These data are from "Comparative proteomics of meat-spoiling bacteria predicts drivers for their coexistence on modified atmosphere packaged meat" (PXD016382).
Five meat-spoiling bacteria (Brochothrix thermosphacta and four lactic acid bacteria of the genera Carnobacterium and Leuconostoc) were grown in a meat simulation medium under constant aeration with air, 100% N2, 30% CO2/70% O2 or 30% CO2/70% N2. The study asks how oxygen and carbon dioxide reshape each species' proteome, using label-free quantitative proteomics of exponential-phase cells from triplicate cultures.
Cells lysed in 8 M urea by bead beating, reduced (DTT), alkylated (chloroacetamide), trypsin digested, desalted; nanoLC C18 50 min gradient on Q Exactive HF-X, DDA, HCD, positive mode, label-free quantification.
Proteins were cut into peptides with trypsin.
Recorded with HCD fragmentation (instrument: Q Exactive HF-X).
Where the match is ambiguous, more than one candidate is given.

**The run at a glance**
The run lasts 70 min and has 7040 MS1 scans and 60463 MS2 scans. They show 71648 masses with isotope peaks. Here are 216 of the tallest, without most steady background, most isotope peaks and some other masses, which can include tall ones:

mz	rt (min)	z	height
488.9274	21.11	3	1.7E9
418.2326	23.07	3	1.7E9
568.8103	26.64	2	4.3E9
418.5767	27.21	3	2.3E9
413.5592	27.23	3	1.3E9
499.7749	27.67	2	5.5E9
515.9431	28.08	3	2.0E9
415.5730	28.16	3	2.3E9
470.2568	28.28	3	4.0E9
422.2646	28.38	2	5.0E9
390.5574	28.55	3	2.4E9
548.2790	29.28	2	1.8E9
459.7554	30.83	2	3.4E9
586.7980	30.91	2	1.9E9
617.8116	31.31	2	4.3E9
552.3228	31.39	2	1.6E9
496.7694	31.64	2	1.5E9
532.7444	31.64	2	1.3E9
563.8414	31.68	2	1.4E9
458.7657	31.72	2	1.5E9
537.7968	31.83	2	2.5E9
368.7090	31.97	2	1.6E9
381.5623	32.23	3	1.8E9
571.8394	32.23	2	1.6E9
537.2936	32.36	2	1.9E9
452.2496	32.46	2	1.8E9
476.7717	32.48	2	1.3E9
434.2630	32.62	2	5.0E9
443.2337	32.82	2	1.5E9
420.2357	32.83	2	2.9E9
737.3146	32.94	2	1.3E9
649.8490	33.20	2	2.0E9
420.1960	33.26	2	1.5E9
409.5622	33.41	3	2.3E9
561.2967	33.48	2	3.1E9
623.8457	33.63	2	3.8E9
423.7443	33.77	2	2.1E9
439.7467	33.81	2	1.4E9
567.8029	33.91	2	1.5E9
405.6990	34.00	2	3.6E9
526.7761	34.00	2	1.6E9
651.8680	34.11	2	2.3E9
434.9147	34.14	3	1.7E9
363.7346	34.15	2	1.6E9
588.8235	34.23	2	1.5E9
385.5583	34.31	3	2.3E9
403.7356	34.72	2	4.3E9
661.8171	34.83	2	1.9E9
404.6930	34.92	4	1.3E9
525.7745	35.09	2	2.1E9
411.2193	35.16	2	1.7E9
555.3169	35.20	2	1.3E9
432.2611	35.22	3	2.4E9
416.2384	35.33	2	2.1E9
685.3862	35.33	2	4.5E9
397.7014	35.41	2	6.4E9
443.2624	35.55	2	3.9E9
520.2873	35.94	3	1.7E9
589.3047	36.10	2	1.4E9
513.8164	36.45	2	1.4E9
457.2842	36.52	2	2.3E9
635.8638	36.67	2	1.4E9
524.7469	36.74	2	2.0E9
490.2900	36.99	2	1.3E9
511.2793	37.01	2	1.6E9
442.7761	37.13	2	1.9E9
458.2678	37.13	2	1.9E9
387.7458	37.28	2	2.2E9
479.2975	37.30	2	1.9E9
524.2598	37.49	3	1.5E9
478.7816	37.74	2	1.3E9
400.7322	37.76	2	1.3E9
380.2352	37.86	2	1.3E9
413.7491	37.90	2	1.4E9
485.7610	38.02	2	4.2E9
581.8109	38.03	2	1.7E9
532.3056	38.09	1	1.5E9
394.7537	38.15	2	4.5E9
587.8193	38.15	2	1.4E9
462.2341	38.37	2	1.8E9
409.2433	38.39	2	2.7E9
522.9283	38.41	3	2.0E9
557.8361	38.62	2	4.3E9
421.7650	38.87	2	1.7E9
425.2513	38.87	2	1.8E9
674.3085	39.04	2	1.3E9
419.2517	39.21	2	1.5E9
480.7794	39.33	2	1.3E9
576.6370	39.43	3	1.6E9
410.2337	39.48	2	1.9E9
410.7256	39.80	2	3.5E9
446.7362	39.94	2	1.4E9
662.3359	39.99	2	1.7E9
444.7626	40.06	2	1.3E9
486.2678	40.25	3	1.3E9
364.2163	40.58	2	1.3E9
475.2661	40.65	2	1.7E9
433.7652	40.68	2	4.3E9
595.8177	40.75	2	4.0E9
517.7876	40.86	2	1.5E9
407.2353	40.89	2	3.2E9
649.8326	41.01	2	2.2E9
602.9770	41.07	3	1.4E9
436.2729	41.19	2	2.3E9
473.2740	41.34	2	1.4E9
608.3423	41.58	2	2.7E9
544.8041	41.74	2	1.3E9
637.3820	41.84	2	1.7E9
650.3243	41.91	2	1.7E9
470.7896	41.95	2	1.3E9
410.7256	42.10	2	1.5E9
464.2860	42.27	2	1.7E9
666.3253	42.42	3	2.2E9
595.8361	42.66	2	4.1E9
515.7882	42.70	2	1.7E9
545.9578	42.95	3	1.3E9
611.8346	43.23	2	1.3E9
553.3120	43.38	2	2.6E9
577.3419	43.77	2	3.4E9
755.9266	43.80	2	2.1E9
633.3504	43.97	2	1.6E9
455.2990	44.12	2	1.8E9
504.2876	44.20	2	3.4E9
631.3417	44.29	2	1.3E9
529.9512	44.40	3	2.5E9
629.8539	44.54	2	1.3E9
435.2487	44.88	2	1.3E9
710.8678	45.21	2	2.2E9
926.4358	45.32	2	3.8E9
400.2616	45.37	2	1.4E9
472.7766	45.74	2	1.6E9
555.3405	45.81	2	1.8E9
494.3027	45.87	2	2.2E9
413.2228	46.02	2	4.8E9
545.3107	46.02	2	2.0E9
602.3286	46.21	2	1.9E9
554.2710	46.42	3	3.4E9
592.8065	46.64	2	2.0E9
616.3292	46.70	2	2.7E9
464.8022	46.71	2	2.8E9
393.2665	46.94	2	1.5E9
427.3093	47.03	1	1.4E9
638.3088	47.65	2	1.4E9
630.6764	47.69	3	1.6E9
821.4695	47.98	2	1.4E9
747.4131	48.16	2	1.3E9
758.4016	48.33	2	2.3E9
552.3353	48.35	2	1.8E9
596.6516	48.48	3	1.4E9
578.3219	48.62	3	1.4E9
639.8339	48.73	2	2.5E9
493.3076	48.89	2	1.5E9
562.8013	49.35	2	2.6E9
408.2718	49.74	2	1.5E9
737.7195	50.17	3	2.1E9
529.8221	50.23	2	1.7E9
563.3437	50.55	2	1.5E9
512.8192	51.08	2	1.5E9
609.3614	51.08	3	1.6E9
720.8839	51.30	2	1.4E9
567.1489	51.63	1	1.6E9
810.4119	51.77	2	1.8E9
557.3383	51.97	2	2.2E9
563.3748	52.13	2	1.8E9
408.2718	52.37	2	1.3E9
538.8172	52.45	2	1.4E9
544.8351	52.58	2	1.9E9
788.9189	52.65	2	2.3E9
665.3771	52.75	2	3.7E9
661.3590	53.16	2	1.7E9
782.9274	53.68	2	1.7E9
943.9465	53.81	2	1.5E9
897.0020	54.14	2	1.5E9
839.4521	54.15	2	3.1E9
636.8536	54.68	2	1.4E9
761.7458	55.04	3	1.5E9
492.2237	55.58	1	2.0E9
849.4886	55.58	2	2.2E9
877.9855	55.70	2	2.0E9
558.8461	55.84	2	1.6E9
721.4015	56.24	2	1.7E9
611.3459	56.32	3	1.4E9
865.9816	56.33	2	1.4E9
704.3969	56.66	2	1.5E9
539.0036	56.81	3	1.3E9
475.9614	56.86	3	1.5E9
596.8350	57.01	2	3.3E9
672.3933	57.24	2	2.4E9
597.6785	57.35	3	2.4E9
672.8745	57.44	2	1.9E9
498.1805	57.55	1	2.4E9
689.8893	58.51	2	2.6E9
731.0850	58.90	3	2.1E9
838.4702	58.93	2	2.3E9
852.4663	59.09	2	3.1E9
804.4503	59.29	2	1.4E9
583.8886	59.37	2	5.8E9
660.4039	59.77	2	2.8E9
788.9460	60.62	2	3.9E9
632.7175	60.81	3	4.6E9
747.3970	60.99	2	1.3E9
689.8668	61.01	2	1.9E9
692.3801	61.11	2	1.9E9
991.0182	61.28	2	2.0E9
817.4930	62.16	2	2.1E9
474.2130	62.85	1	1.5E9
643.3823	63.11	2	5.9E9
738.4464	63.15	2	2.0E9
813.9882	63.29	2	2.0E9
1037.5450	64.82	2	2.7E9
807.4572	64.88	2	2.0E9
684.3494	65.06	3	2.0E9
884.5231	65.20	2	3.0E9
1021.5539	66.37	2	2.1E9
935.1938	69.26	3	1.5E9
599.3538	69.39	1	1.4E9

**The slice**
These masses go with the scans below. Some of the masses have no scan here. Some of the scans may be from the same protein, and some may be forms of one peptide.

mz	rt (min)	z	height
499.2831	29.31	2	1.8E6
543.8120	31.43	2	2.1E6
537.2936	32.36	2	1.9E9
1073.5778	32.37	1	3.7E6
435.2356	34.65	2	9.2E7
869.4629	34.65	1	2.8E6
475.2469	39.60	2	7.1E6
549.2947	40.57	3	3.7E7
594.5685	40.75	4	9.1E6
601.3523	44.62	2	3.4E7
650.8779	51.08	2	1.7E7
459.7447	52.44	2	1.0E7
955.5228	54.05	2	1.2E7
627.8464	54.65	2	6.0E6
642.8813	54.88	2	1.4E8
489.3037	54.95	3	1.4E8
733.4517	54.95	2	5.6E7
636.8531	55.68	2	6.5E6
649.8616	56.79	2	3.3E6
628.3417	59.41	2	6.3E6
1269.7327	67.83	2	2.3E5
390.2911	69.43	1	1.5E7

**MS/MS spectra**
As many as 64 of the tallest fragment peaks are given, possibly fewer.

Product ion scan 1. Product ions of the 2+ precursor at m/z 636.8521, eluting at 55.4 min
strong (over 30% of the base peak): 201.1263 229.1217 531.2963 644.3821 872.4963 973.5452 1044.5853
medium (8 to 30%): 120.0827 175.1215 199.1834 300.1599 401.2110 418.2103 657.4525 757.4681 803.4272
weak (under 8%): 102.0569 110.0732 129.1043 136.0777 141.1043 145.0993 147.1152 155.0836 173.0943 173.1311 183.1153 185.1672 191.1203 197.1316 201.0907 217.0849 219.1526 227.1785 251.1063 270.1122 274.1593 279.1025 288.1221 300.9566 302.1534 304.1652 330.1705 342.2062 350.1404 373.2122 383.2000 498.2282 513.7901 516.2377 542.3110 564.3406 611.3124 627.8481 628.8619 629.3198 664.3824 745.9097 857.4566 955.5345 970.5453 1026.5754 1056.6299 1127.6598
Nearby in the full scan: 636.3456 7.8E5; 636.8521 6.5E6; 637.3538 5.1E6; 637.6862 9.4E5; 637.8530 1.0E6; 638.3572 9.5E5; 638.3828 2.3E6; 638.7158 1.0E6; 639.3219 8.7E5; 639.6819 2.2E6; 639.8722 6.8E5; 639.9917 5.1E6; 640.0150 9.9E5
Proposed peptide: DLATDLIINER
Conf.: 99%
From: Large ribosomal subunit protein bL17 (rplQ, A0A1D2LJE7)
Labelled peaks: 175.1215 -> y1; 304.1652 -> y2; 418.2103 -> y3; 531.2963 -> y4; 644.3821 -> y5; 757.4681 -> y6; 872.4963 -> y7; 973.5452 -> y8; 1044.5853 -> y9; 229.1217 -> b2; 300.1599 -> b3; 401.2110 -> b4; 516.2377 -> b5; 629.3198 -> b6; 955.5345 -> y8-18; 1026.5754 -> y9-18; 513.7901 -> y9-18^2; 383.2000 -> b4-18; 498.2282 -> b5-18; 611.3124 -> b6-18; 201.1263 -> a2; 373.2122 -> a4; 627.8481 -> p-18^2; 145.0993 -> AT-28 internal; 155.0836 -> AT-18 internal; 173.0943 -> AT internal; 199.1834 -> LI-28 internal; 217.0849 -> TD internal; 227.1785 -> LI internal; 270.1122 -> ATD-18 internal; 288.1221 -> ATD internal; 330.1705 -> TDL internal; 342.2062 -> DLI internal; 102.0569 -> immonium E

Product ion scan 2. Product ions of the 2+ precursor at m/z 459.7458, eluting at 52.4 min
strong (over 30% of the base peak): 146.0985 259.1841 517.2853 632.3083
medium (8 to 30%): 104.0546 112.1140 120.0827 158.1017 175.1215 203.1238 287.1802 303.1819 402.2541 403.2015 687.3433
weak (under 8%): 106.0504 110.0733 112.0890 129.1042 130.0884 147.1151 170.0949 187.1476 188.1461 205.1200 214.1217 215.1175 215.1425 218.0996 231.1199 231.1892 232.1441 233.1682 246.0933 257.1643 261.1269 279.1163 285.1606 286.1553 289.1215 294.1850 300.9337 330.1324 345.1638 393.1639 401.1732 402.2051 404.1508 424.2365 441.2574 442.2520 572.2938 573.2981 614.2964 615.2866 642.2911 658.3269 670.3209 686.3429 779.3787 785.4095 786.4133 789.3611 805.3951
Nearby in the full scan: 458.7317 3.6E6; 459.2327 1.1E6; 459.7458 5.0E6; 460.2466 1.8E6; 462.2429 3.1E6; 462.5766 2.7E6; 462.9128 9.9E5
Proposed peptide: (+26)-LFDDVAGR
Conf.: 75%
From: Large ribosomal subunit protein bL17 (rplQ, A0A1D2LJE7), if the peptide is right
Labelled peaks: 175.1215 -> y1; 232.1441 -> y2; 303.1819 -> y3; 402.2541 -> y4; 517.2853 -> y5; 632.3083 -> y6; 779.3787 -> y7; 287.1802 -> b2; 402.2051 -> b3; 687.3433 -> b6; 215.1175 -> y2-17; 286.1553 -> y3-17; 614.2964 -> y6-18; 615.2866 -> y6-17; 112.1140 -> a1; 259.1841 -> a2; 330.1324 -> DDV internal; 401.1732 -> DDVA internal; 112.0890 -> immonium R-17; 120.0827 -> immonium F

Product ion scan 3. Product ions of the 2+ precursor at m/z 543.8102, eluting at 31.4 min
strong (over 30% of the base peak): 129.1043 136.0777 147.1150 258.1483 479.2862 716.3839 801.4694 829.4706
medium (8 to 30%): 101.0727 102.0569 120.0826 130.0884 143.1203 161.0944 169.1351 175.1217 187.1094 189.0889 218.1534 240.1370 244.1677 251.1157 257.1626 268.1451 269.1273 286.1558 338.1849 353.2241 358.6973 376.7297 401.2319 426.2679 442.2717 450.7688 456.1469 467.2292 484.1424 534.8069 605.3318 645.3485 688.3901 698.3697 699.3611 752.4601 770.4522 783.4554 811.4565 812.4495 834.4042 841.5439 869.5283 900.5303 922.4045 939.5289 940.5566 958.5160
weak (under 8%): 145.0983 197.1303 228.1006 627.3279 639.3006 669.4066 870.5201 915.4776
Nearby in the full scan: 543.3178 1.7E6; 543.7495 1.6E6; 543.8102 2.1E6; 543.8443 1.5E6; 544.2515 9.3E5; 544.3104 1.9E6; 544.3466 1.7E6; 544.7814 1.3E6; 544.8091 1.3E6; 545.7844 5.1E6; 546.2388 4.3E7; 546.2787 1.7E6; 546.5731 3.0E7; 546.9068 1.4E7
Proposed peptide: ERPVYALQ(-nh3)K
Conf.: 90%
From: Large ribosomal subunit protein bL17 (rplQ, A0A1D2LJE7)
Labelled peaks: 147.1150 -> y1; 258.1483 -> y2; 442.2717 -> y4; 605.3318 -> y5; 801.4694 -> y7; 401.2319 -> y7^2; 479.2862 -> y8^2; 286.1558 -> b2; 645.3485 -> b5; 716.3839 -> b6; 358.6973 -> b6^2; 829.4706 -> b7; 129.1043 -> y1-18; 130.0884 -> y1-17; 240.1370 -> y2-18; 353.2241 -> y3-18; 268.1451 -> b2-18; 269.1273 -> b2-17; 627.3279 -> b5-18; 698.3697 -> b6-18; 699.3611 -> b6-17; 811.4565 -> b7-18; 812.4495 -> b7-17; 102.0569 -> a1; 688.3901 -> a6; 534.8069 -> p-18^2; 169.1351 -> PV-28 internal; 197.1303 -> PV internal; 136.0777 -> immonium Y

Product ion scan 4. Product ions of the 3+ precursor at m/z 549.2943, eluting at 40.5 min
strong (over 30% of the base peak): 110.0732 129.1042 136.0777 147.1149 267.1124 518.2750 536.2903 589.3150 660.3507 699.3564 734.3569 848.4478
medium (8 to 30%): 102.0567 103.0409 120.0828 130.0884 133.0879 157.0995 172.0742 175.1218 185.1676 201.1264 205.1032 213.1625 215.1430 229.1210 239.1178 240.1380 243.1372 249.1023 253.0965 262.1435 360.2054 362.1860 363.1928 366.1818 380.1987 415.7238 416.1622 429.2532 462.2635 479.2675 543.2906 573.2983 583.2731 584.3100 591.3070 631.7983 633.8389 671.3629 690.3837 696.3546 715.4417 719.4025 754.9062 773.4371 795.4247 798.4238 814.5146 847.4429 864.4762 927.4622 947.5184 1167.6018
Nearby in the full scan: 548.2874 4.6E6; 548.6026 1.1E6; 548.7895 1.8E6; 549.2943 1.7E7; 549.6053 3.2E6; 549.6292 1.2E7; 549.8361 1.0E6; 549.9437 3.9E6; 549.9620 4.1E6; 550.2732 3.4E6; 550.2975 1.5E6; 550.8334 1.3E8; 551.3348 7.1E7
Proposed peptide: HEIVGYVEKEVTDK
Conf.: 99%
From: Large ribosomal subunit protein bL17 (rplQ, A0A1D2LJE7)
Labelled peaks: 147.1149 -> y1; 262.1435 -> y2; 363.1928 -> y3; 462.2635 -> y4; 591.3070 -> y5; 719.4025 -> y6; 360.2054 -> y6^2; 848.4478 -> y7; 947.5184 -> y8; 1167.6018 -> y10; 584.3100 -> y10^2; 633.8389 -> y11^2; 690.3837 -> y12^2; 754.9062 -> y13^2; 267.1124 -> b2; 380.1987 -> b3; 479.2675 -> b4; 240.1380 -> b4^2; 536.2903 -> b5; 699.3564 -> b6; 798.4238 -> b7; 927.4622 -> b8; 129.1042 -> y1-18; 130.0884 -> y1-17; 573.2983 -> y5-18; 415.7238 -> y7-18^2; 249.1023 -> b2-18; 362.1860 -> b3-18; 518.2750 -> b5-18; 239.1178 -> a2; 671.3629 -> a6; 543.2906 -> p-18^3; 157.0995 -> VG internal; 185.1676 -> IV-28 internal; 201.1264 -> VT internal; 213.1625 -> IV internal; 215.1430 -> EI-28 internal; 229.1210 -> VE internal; 243.1372 -> EI internal; 102.0567 -> immonium E; 110.0732 -> immonium H; 136.0777 -> immonium Y

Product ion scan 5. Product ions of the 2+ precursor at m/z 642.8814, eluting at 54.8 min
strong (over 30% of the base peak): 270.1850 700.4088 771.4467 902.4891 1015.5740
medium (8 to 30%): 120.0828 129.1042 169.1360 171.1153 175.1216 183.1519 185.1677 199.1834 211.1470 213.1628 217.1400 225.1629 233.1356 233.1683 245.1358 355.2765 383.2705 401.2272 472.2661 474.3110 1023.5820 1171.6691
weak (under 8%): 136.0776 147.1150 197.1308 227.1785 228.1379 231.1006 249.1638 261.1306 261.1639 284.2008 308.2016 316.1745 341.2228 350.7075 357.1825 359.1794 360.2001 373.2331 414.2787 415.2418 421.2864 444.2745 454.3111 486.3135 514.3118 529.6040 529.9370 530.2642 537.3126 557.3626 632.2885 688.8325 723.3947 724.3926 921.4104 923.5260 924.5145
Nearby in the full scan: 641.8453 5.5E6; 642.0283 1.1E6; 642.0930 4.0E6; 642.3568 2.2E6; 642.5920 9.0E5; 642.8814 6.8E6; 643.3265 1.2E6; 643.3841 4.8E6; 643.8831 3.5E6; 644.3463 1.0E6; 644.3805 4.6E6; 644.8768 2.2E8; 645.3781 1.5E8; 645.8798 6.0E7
Proposed peptide: IGVLMAPESIVR
Conf.: 99%
From: Aminotransferase (dapX, A0A2X0QQA9)
Labelled peaks: 175.1216 -> y1; 474.3110 -> y4; 700.4088 -> y6; 350.7075 -> y6^2; 771.4467 -> y7; 902.4891 -> y8; 1015.5740 -> y9; 1171.6691 -> y11; 171.1153 -> b2; 270.1850 -> b3; 383.2705 -> b4; 514.3118 -> b5; 355.2765 -> a4; 185.1677 -> VL-28 internal; 213.1628 -> VL internal; 217.1400 -> LM-28 internal; 245.1358 -> LM internal; 316.1745 -> LMA internal; 401.2272 -> GVLM internal; 415.2418 -> VLMA internal

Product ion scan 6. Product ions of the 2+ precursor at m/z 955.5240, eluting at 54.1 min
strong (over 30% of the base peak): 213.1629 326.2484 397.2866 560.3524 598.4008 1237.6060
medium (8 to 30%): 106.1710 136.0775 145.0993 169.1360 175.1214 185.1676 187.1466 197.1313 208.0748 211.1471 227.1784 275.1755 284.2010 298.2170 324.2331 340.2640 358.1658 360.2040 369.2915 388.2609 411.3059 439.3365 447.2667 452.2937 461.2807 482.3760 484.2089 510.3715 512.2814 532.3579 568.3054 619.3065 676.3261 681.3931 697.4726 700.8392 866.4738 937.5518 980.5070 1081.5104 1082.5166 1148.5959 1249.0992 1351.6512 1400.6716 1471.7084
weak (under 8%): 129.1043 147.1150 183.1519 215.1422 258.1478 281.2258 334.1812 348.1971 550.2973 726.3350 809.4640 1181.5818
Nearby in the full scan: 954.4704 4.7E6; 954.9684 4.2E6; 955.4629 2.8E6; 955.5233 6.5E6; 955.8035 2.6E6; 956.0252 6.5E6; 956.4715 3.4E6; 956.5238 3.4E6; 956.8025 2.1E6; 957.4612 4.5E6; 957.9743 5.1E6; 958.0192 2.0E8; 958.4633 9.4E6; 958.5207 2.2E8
Proposed peptide: VLILAYPC(cam)NPTGVTYTK
Conf.: 99%
From: Aminotransferase (dapX, A0A2X0QQA9)
Labelled peaks: 147.1150 -> y1; 512.2814 -> y4; 866.4738 -> y8; 1237.6060 -> y11; 619.3065 -> y11^2; 1400.6716 -> y12; 700.8392 -> y12^2; 1471.7084 -> y13; 213.1629 -> b2; 326.2484 -> b3; 439.3365 -> b4; 510.3715 -> b5; 129.1043 -> y1-18; 185.1676 -> a2; 482.3760 -> a5; 258.1478 -> TGV internal; 298.2170 -> ILA internal; 340.2640 -> LIL internal; 348.1971 -> LAY internal; 461.2807 -> ILAY internal; 136.0775 -> immonium Y

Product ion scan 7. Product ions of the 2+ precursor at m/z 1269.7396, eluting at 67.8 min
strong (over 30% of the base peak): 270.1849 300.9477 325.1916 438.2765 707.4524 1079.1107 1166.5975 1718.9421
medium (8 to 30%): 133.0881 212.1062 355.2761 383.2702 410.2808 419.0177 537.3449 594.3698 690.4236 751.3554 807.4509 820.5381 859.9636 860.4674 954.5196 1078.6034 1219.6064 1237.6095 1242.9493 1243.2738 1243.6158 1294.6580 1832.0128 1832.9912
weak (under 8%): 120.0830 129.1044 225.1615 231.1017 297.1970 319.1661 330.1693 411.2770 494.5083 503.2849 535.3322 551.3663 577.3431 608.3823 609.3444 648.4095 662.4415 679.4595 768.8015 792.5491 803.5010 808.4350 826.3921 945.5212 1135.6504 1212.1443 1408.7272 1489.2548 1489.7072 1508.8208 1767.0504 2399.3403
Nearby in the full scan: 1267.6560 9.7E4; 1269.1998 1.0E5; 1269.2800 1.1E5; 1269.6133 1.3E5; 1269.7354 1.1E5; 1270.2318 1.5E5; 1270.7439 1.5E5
Proposed peptide: VGIIPNIIPLTLGAPDFPTPDHIK
Conf.: 90%
From: Aminotransferase (dapX, A0A2X0QQA9)
Labelled peaks: 609.3444 -> y5; 807.4509 -> y7; 954.5196 -> y8; 1166.5975 -> y10; 1294.6580 -> y12; 1718.9421 -> y16; 859.9636 -> y16^2; 1832.0128 -> y17; 1078.6034 -> y20^2; 270.1849 -> b3; 383.2702 -> b4; 594.3698 -> b6; 707.4524 -> b7; 820.5381 -> b8; 577.3431 -> b6-17; 690.4236 -> b7-17; 803.5010 -> b8-17; 129.1044 -> a2; 355.2761 -> a4; 679.4595 -> a7; 792.5491 -> a8; 212.1062 -> PN internal; 325.1916 -> IPN internal; 438.2765 -> IIPN internal; 535.3322 -> PNIIP internal; 120.0830 -> immonium F; 860.4674 -> y16^2 isotope; 1079.1107 -> y20^2 isotope

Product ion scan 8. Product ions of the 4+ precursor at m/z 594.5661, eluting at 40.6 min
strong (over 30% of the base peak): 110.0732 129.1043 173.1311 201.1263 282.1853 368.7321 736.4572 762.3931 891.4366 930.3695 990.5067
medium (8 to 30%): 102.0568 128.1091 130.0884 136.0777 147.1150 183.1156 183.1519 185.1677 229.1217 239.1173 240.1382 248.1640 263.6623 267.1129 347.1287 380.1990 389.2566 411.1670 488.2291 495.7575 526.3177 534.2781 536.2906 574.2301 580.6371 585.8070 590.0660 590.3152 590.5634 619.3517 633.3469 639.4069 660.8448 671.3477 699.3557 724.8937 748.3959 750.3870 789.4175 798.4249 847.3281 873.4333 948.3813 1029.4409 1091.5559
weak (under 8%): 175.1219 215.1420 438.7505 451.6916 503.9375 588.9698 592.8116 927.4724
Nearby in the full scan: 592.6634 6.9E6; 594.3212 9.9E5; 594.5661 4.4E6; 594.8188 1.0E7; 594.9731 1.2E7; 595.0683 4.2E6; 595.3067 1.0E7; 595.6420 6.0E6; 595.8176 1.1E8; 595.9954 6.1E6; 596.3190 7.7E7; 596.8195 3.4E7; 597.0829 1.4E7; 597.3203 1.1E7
Against scan 4, the neutral mass is about 729.37 Da heavier. Shared peaks include scan 4's b2, b3, b4^2, b5, b6, b7, b8 and y1. Shifted by that mass, divided by the ion's charge: scan 4's y6^2 to 724.8937 (y13^2 here).
Proposed peptide: HEIVGYVEKEVTDKEGNTVTK
Conf.: 99%
From: Large ribosomal subunit protein bL17 (rplQ, A0A1D2LJE7)
Labelled peaks: 147.1150 -> y1; 248.1640 -> y2; 619.3517 -> y6; 748.3959 -> y7; 438.7505 -> y8^2; 660.8448 -> y12^2; 724.8937 -> y13^2; 789.4175 -> y14^2; 267.1129 -> b2; 380.1990 -> b3; 240.1382 -> b4^2; 536.2906 -> b5; 699.3557 -> b6; 798.4249 -> b7; 927.4724 -> b8; 592.8116 -> b10^2; 750.3870 -> b13^2; 129.1043 -> y1-18; 130.0884 -> y1-17; 239.1173 -> a2; 590.0660 -> p-18^4; 590.3152 -> p-17^4; 102.0568 -> immonium E; 110.0732 -> immonium H; 136.0777 -> immonium Y; 590.5634 -> p-17^4 isotope

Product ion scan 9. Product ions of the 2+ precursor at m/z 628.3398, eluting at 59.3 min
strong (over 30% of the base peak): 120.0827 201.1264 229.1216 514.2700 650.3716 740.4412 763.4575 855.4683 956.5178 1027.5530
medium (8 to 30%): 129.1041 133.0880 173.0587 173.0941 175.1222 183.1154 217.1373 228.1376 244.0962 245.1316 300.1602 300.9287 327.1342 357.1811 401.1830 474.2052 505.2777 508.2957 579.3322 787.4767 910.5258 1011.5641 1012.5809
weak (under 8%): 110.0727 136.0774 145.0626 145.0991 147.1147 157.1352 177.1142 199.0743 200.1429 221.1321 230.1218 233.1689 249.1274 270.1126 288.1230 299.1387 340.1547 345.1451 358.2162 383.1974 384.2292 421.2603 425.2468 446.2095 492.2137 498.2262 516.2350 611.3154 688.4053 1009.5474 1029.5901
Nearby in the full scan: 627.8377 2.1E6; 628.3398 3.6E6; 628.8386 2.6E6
Against scan 1, the neutral mass is about 17.02 Da lighter. Shared peaks include scan 1's b2, b3, b5 and y1. Moved by the same mass: scan 1's y3 to 401.1830, y4 to 514.2700, y6 to 740.4412, y7 to 855.4683, y8 to 956.5178.
Proposed peptide: DLATDLIIN(-nh3)ER
Conf.: 70%
From: Large ribosomal subunit protein bL17 (rplQ, A0A1D2LJE7), if the peptide is right
Labelled peaks: 175.1222 -> y1; 401.1830 -> y3; 514.2700 -> y4; 740.4412 -> y6; 855.4683 -> y7; 956.5178 -> y8; 1027.5530 -> y9; 229.1216 -> b2; 300.1602 -> b3; 516.2350 -> b5; 1009.5474 -> y9-18; 505.2777 -> y9-18^2; 383.1974 -> b4-18; 498.2262 -> b5-18; 611.3154 -> b6-18; 201.1264 -> a2; 145.0991 -> AT-28 internal; 173.0941 -> AT internal; 270.1126 -> ATD-18 internal; 288.1230 -> ATD internal; 340.1547 -> IN(-nh3)E internal

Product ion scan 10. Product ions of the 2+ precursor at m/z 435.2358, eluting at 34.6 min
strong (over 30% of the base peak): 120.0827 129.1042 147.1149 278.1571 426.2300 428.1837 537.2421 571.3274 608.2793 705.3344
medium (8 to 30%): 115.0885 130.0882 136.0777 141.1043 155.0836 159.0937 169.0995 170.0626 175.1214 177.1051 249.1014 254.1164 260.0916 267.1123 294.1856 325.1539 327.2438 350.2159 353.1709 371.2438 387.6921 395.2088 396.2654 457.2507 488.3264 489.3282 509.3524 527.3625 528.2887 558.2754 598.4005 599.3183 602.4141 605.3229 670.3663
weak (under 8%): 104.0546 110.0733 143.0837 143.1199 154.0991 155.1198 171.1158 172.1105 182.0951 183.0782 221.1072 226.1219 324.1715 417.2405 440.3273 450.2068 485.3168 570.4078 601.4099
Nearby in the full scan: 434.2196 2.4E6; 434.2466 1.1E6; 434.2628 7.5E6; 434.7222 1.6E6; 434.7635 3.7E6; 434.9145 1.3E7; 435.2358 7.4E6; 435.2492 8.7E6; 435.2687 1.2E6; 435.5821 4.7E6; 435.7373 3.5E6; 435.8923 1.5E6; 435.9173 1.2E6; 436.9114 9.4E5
Proposed peptide: QAAAAYFK
Conf.: 99%
From: Aminotransferase (dapX, A0A2X0QQA9)
Labelled peaks: 147.1149 -> y1; 294.1856 -> y2; 457.2507 -> y3; 528.2887 -> y4; 670.3663 -> y6; 129.1042 -> y1-18; 130.0882 -> y1-17; 182.0951 -> b2-18; 183.0782 -> b2-17; 254.1164 -> b3-17; 324.1715 -> b4-18; 325.1539 -> b4-17; 395.2088 -> b5-18; 558.2754 -> b6-18; 172.1105 -> a2; 426.2300 -> p-18^2; 120.0827 -> immonium F; 136.0777 -> immonium Y
Probably co-isolated: KVVISAPASGDMK, 3+, precursor 434.91. Ions: 278.1571 -> y2; 327.2438 -> b3; 440.3273 -> b4; 450.2068 -> y4; 527.3625 -> b5; 537.2421 -> y5; 598.4005 -> b6; 608.2793 -> y6; 705.3344 -> y7

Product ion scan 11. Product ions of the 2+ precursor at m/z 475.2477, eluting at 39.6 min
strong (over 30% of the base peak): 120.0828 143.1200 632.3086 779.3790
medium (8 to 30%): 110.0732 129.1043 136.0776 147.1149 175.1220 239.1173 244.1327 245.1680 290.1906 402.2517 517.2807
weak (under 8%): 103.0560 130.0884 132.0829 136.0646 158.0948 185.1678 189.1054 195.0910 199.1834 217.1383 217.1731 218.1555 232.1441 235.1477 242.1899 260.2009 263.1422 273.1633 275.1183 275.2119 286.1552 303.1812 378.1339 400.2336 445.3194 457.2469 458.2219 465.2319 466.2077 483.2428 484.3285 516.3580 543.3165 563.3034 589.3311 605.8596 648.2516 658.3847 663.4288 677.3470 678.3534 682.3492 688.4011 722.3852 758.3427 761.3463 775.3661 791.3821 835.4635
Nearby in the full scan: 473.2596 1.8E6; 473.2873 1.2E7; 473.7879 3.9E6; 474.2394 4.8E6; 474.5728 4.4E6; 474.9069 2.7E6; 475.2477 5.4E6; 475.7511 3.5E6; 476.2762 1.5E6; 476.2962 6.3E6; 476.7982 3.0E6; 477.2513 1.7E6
Proposed peptide: (cam)-LFDDVAGR
Conf.: 85%
From: Large ribosomal subunit protein bL17 (rplQ, A0A1D2LJE7)
Labelled peaks: 175.1220 -> y1; 232.1441 -> y2; 303.1812 -> y3; 402.2517 -> y4; 517.2807 -> y5; 632.3086 -> y6; 779.3790 -> y7; 775.3661 -> b7; 158.0948 -> y1-17; 286.1552 -> y3-17; 143.1200 -> a1; 290.1906 -> a2; 378.1339 -> FDD internal; 120.0828 -> immonium F

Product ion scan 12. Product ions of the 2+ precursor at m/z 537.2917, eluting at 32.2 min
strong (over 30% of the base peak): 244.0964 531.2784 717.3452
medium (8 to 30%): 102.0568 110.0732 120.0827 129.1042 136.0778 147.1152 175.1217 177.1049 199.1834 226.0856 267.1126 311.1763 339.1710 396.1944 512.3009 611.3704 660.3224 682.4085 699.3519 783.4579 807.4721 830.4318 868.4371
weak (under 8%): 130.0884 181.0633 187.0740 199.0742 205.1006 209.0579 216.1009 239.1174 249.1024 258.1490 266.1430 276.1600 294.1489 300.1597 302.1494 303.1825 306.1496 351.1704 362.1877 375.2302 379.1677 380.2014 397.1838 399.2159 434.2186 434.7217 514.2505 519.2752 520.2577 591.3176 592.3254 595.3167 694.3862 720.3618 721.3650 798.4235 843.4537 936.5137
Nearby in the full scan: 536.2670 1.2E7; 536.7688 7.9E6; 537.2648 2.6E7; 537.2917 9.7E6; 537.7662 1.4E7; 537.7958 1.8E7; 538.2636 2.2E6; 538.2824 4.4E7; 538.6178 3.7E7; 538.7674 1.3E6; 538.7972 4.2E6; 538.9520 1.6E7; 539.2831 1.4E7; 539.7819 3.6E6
Compared with scan 4, the neutral mass is about 572.29 Da lighter. Shared peaks include scan 4's b2, b3, b6, b7 and y1. Moved by the same mass: scan 4's y7 to 276.1600 (y2 here), y8 to 375.2302 (y3 here), y10 to 595.3167 (y5 here).
Proposed peptide: HEIVGYVEK
Conf.: 99%
From: Large ribosomal subunit protein bL17 (rplQ, A0A1D2LJE7)
Labelled peaks: 147.1152 -> y1; 276.1600 -> y2; 375.2302 -> y3; 595.3167 -> y5; 694.3862 -> y6; 807.4721 -> y7; 936.5137 -> y8; 267.1126 -> b2; 380.2014 -> b3; 699.3519 -> b6; 798.4235 -> b7; 129.1042 -> y1-18; 130.0884 -> y1-17; 258.1490 -> y2-18; 249.1024 -> b2-18; 362.1877 -> b3-18; 239.1174 -> a2; 102.0568 -> immonium E; 110.0732 -> immonium H; 136.0778 -> immonium Y
Probably co-isolated: ENLGEPMQR, 2+, precursor 537.26. Ions: 175.1217 -> y1; 244.0964 -> b2; 303.1825 -> y2; 531.2784 -> y4; 660.3224 -> y5; 717.3452 -> y6; 830.4318 -> y7

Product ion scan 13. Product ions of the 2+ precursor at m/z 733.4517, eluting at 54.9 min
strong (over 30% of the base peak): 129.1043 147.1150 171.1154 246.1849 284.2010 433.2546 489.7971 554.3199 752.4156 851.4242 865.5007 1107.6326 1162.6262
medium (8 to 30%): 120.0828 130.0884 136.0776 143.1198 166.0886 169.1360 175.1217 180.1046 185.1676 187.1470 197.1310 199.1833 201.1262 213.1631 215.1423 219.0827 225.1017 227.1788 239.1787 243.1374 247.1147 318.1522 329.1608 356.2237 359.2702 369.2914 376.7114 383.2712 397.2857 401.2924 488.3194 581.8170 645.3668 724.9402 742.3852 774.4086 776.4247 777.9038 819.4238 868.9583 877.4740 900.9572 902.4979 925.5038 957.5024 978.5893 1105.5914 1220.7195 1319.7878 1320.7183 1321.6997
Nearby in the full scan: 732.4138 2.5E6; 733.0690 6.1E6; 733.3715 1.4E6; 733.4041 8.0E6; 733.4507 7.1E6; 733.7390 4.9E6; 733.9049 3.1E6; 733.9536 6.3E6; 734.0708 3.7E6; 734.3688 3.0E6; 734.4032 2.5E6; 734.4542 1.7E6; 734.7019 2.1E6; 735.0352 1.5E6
Proposed peptide: RGDGAPVVIIELVK
Conf.: 99%
From: Large ribosomal subunit protein bL17 (rplQ, A0A1D2LJE7)
Labelled peaks: 147.1150 -> y1; 246.1849 -> y2; 359.2702 -> y3; 488.3194 -> y4; 329.1608 -> b3; 752.4156 -> b8; 376.7114 -> b8^2; 865.5007 -> b9; 433.2546 -> b9^2; 978.5893 -> b10; 489.7971 -> b10^2; 1107.6326 -> b11; 554.3199 -> b11^2; 1220.7195 -> b12; 1319.7878 -> b13; 129.1043 -> y1-18; 130.0884 -> y1-17; 724.9402 -> p-17^2; 356.2237 -> IIE internal
Probably co-isolated: IGLLVM(ox)AYGTPYKEEDILR, 3+, precursor 733.07. Ions: 171.1154 -> b2; 175.1217 -> y1; 284.2010 -> b3; 397.2857 -> b4; 401.2924 -> y3; 645.3668 -> y5; 774.4086 -> y6; 1162.6262 -> y9

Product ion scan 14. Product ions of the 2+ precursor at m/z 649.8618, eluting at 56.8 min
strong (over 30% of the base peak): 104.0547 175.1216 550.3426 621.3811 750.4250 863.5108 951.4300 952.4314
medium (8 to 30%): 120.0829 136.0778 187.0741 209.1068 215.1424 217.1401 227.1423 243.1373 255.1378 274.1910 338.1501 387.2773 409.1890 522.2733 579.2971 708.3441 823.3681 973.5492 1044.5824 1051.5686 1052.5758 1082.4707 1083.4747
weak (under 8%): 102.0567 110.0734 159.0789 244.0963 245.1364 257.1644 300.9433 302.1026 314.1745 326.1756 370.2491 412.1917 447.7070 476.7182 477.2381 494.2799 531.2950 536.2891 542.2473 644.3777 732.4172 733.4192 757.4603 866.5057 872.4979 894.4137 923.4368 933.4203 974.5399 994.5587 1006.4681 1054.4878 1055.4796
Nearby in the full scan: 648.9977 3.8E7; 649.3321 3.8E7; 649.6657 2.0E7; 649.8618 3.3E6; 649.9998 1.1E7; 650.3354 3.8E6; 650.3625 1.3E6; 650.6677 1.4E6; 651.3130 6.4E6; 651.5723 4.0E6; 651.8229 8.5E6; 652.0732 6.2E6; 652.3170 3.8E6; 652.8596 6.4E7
Proposed peptide: (+26)-DLATDLIINER
Conf.: 35%
From: Large ribosomal subunit protein bL17 (rplQ, A0A1D2LJE7), if the peptide is right
Labelled peaks: 175.1216 -> y1; 531.2950 -> y4; 644.3777 -> y5; 757.4603 -> y6; 872.4979 -> y7; 973.5492 -> y8; 1044.5824 -> y9; 255.1378 -> b2; 326.1756 -> b3; 542.2473 -> b5; 863.5108 -> b8-18; 227.1423 -> a2; 102.0567 -> immonium E

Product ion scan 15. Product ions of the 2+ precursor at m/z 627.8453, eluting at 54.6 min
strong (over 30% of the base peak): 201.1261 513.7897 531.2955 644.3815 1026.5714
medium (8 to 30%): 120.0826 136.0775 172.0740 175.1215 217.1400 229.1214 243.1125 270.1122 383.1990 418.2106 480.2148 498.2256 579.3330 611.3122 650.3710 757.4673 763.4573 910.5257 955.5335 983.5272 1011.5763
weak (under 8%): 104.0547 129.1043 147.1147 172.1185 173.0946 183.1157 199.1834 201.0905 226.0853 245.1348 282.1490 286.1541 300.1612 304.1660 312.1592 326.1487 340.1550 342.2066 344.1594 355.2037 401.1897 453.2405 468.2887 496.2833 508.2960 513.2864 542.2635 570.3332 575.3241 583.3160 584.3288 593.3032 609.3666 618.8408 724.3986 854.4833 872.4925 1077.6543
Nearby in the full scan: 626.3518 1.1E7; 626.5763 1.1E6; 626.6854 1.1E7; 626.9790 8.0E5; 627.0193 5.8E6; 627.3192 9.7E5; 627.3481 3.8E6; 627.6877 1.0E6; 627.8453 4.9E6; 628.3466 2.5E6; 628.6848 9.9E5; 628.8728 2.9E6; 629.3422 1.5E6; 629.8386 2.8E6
Against scan 1, this peptide measures about 18.01 Da lighter. Shared peaks include scan 1's b3, y1, y2, y3, y4, y5, y6 and y7. Moved by the same mass: scan 1's b4 to 383.1990, b5 to 498.2256, b6 to 611.3122, y8 to 955.5335, y9 to 1026.5714.
Proposed peptide: DLAT(-h2o)DLIINER
Conf.: 80%
Also possible: DLATD(-h2o)LIINER, probability 5%
These differ only in where the modification sits.
From: Large ribosomal subunit protein bL17 (rplQ, A0A1D2LJE7)
Labelled peaks (best match): 175.1215 -> y1; 304.1660 -> y2; 418.2106 -> y3; 531.2955 -> y4; 644.3815 -> y5; 757.4673 -> y6; 872.4925 -> y7; 955.5335 -> y8; 1026.5714 -> y9; 513.7897 -> y9^2; 570.3332 -> y10^2; 229.1214 -> b2; 300.1612 -> b3; 383.1990 -> b4; 498.2256 -> b5; 611.3122 -> b6; 724.3986 -> b7; 286.1541 -> y2-18; 513.2864 -> y4-18; 854.4833 -> y7-18; 282.1490 -> b3-18; 480.2148 -> b5-18; 593.3032 -> b6-18; 201.1261 -> a2; 355.2037 -> a4; 583.3160 -> a6; 618.8408 -> p-18^2; 270.1122 -> AT(-h2o)D internal; 312.1592 -> T(-h2o)DL internal; 342.2066 -> DLI internal

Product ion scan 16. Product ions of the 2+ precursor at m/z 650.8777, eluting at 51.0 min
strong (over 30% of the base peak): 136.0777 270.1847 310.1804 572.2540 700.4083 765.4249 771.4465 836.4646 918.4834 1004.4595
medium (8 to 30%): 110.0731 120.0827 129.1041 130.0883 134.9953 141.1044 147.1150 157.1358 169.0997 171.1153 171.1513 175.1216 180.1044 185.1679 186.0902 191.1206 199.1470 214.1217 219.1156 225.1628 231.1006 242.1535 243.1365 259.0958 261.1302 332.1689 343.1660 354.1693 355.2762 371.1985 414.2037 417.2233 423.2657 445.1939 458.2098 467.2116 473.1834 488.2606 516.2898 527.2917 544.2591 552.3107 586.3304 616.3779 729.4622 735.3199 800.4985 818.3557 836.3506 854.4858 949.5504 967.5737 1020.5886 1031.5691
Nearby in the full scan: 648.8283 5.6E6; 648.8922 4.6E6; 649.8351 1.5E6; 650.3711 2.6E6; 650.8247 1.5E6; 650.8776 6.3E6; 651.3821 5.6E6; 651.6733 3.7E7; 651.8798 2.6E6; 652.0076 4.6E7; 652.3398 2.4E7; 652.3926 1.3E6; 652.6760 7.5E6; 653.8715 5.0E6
Compared with scan 5, the neutral mass is about 15.99 Da heavier. Shared peaks include scan 5's b2, b3, y1, y6 and y7. Shifted by that mass: that scan's y8 to 918.4834, y9 to 1031.5691.
Proposed peptide: IGVLM(ox)APESIVR
Conf.: 99%
From: Aminotransferase (dapX, A0A2X0QQA9)
Labelled peaks: 175.1216 -> y1; 700.4083 -> y6; 771.4465 -> y7; 918.4834 -> y8; 1031.5691 -> y9; 516.2898 -> y9^2; 171.1153 -> b2; 270.1847 -> b3; 586.3304 -> y5-17; 854.4858 -> y8-64; 967.5737 -> y9-64; 332.1689 -> LM(ox)A internal; 417.2233 -> GVLM(ox) internal

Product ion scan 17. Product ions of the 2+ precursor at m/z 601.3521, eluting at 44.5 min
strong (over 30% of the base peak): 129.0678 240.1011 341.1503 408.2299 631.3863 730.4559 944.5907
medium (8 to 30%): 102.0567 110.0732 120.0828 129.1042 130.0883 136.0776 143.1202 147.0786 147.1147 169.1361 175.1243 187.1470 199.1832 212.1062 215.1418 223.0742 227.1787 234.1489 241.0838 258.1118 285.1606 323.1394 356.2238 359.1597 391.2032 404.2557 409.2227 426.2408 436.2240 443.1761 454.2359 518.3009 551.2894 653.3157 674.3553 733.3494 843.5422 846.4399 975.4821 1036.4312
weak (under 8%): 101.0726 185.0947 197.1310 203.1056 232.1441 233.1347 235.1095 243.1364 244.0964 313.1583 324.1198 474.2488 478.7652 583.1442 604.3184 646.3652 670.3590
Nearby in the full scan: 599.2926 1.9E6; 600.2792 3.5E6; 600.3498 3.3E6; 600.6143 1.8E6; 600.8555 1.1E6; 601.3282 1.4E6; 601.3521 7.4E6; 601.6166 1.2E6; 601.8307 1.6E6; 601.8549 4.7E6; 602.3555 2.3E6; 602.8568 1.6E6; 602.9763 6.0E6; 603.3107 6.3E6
Proposed peptide: EQTIVLNGLSK
Conf.: 99%
From: Aminotransferase (dapX, A0A2X0QQA9)
Labelled peaks: 147.1147 -> y1; 234.1489 -> y2; 404.2557 -> y4; 518.3009 -> y5; 631.3863 -> y6; 730.4559 -> y7; 843.5422 -> y8; 944.5907 -> y9; 258.1118 -> b2; 359.1597 -> b3; 129.1042 -> y1-18; 130.0883 -> y1-17; 240.1011 -> b2-18; 241.0838 -> b2-17; 341.1503 -> b3-18; 454.2359 -> b4-18; 102.0567 -> a1; 187.1470 -> TI-28 internal; 197.1310 -> TI-18 internal; 215.1418 -> TI internal; 285.1606 -> LNG internal; 101.0726 -> immonium Q

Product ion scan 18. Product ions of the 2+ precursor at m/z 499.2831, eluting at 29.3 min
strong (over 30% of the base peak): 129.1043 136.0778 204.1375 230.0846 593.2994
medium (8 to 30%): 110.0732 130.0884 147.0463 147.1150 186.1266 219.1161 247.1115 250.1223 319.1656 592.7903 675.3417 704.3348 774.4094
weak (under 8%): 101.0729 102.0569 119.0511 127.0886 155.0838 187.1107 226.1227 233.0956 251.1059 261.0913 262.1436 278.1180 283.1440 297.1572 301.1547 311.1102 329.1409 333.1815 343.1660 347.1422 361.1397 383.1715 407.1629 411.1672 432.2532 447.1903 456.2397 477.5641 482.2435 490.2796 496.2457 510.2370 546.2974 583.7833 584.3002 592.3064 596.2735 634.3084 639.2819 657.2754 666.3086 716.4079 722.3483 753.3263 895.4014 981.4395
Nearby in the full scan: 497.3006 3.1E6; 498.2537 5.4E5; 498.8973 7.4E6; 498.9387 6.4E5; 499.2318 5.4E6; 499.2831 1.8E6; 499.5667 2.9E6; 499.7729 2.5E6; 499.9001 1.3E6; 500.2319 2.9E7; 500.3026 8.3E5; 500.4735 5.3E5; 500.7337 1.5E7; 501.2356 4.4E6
Proposed peptide: QAAAAYFKK
Conf.: 35%
From: Aminotransferase (dapX, A0A2X0QQA9), if the peptide is right
Labelled peaks: 147.1150 -> y1; 130.0884 -> y1-17; 101.0729 -> a1; 490.2796 -> p-18^2; 136.0778 -> immonium Y

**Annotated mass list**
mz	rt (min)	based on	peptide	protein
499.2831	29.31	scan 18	QAAAAYFKK (only a guess)	dapX, if the peptide is right
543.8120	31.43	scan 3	ERPVYALQ(-nh3)K	rplQ
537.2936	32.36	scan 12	HEIVGYVEK	rplQ
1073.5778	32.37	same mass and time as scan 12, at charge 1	HEIVGYVEK	rplQ
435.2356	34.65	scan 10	QAAAAYFK	dapX
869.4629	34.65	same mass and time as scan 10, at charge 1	QAAAAYFK	dapX
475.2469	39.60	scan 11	(cam)-LFDDVAGR	rplQ
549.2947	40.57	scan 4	HEIVGYVEKEVTDK	rplQ
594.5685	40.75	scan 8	HEIVGYVEKEVTDKEGNTVTK	rplQ
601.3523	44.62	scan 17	EQTIVLNGLSK	dapX
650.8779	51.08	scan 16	IGVLM(ox)APESIVR	dapX
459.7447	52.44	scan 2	(+26)-LFDDVAGR (uncertain)	rplQ, if the peptide is right
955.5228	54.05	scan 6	VLILAYPC(cam)NPTGVTYTK	dapX
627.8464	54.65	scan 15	DLAT(-h2o)DLIINER (site uncertain)	rplQ
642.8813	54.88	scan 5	IGVLMAPESIVR	dapX
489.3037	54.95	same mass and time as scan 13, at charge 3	RGDGAPVVIIELVK	rplQ
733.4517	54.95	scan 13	RGDGAPVVIIELVK	rplQ
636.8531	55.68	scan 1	DLATDLIINER	rplQ
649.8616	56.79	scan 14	(+26)-DLATDLIINER (only a guess)	rplQ, if the peptide is right
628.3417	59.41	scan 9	DLATDLIIN(-nh3)ER (uncertain)	rplQ, if the peptide is right
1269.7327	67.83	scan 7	VGIIPNIIPLTLGAPDFPTPDHIK	dapX
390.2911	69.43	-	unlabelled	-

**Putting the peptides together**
- Scans 1, 3, 4, 8, 11, 12, 13 and 15: 7 peptides of Large ribosomal subunit protein bL17 (rplQ, A0A1D2LJE7). These scans cover residues 19-29, 68-105 and 123-136 of its 136 residues. Scans 2, 9 and 14 may belong here too.
- Scans 5, 6, 7, 10, 16 and 17: 5 peptides of Aminotransferase (dapX, A0A2X0QQA9). These scans cover residues 24-47, 72-79, 164-180, 221-231 and 240-251 of its 384 residues. Scan 18 may belong here too.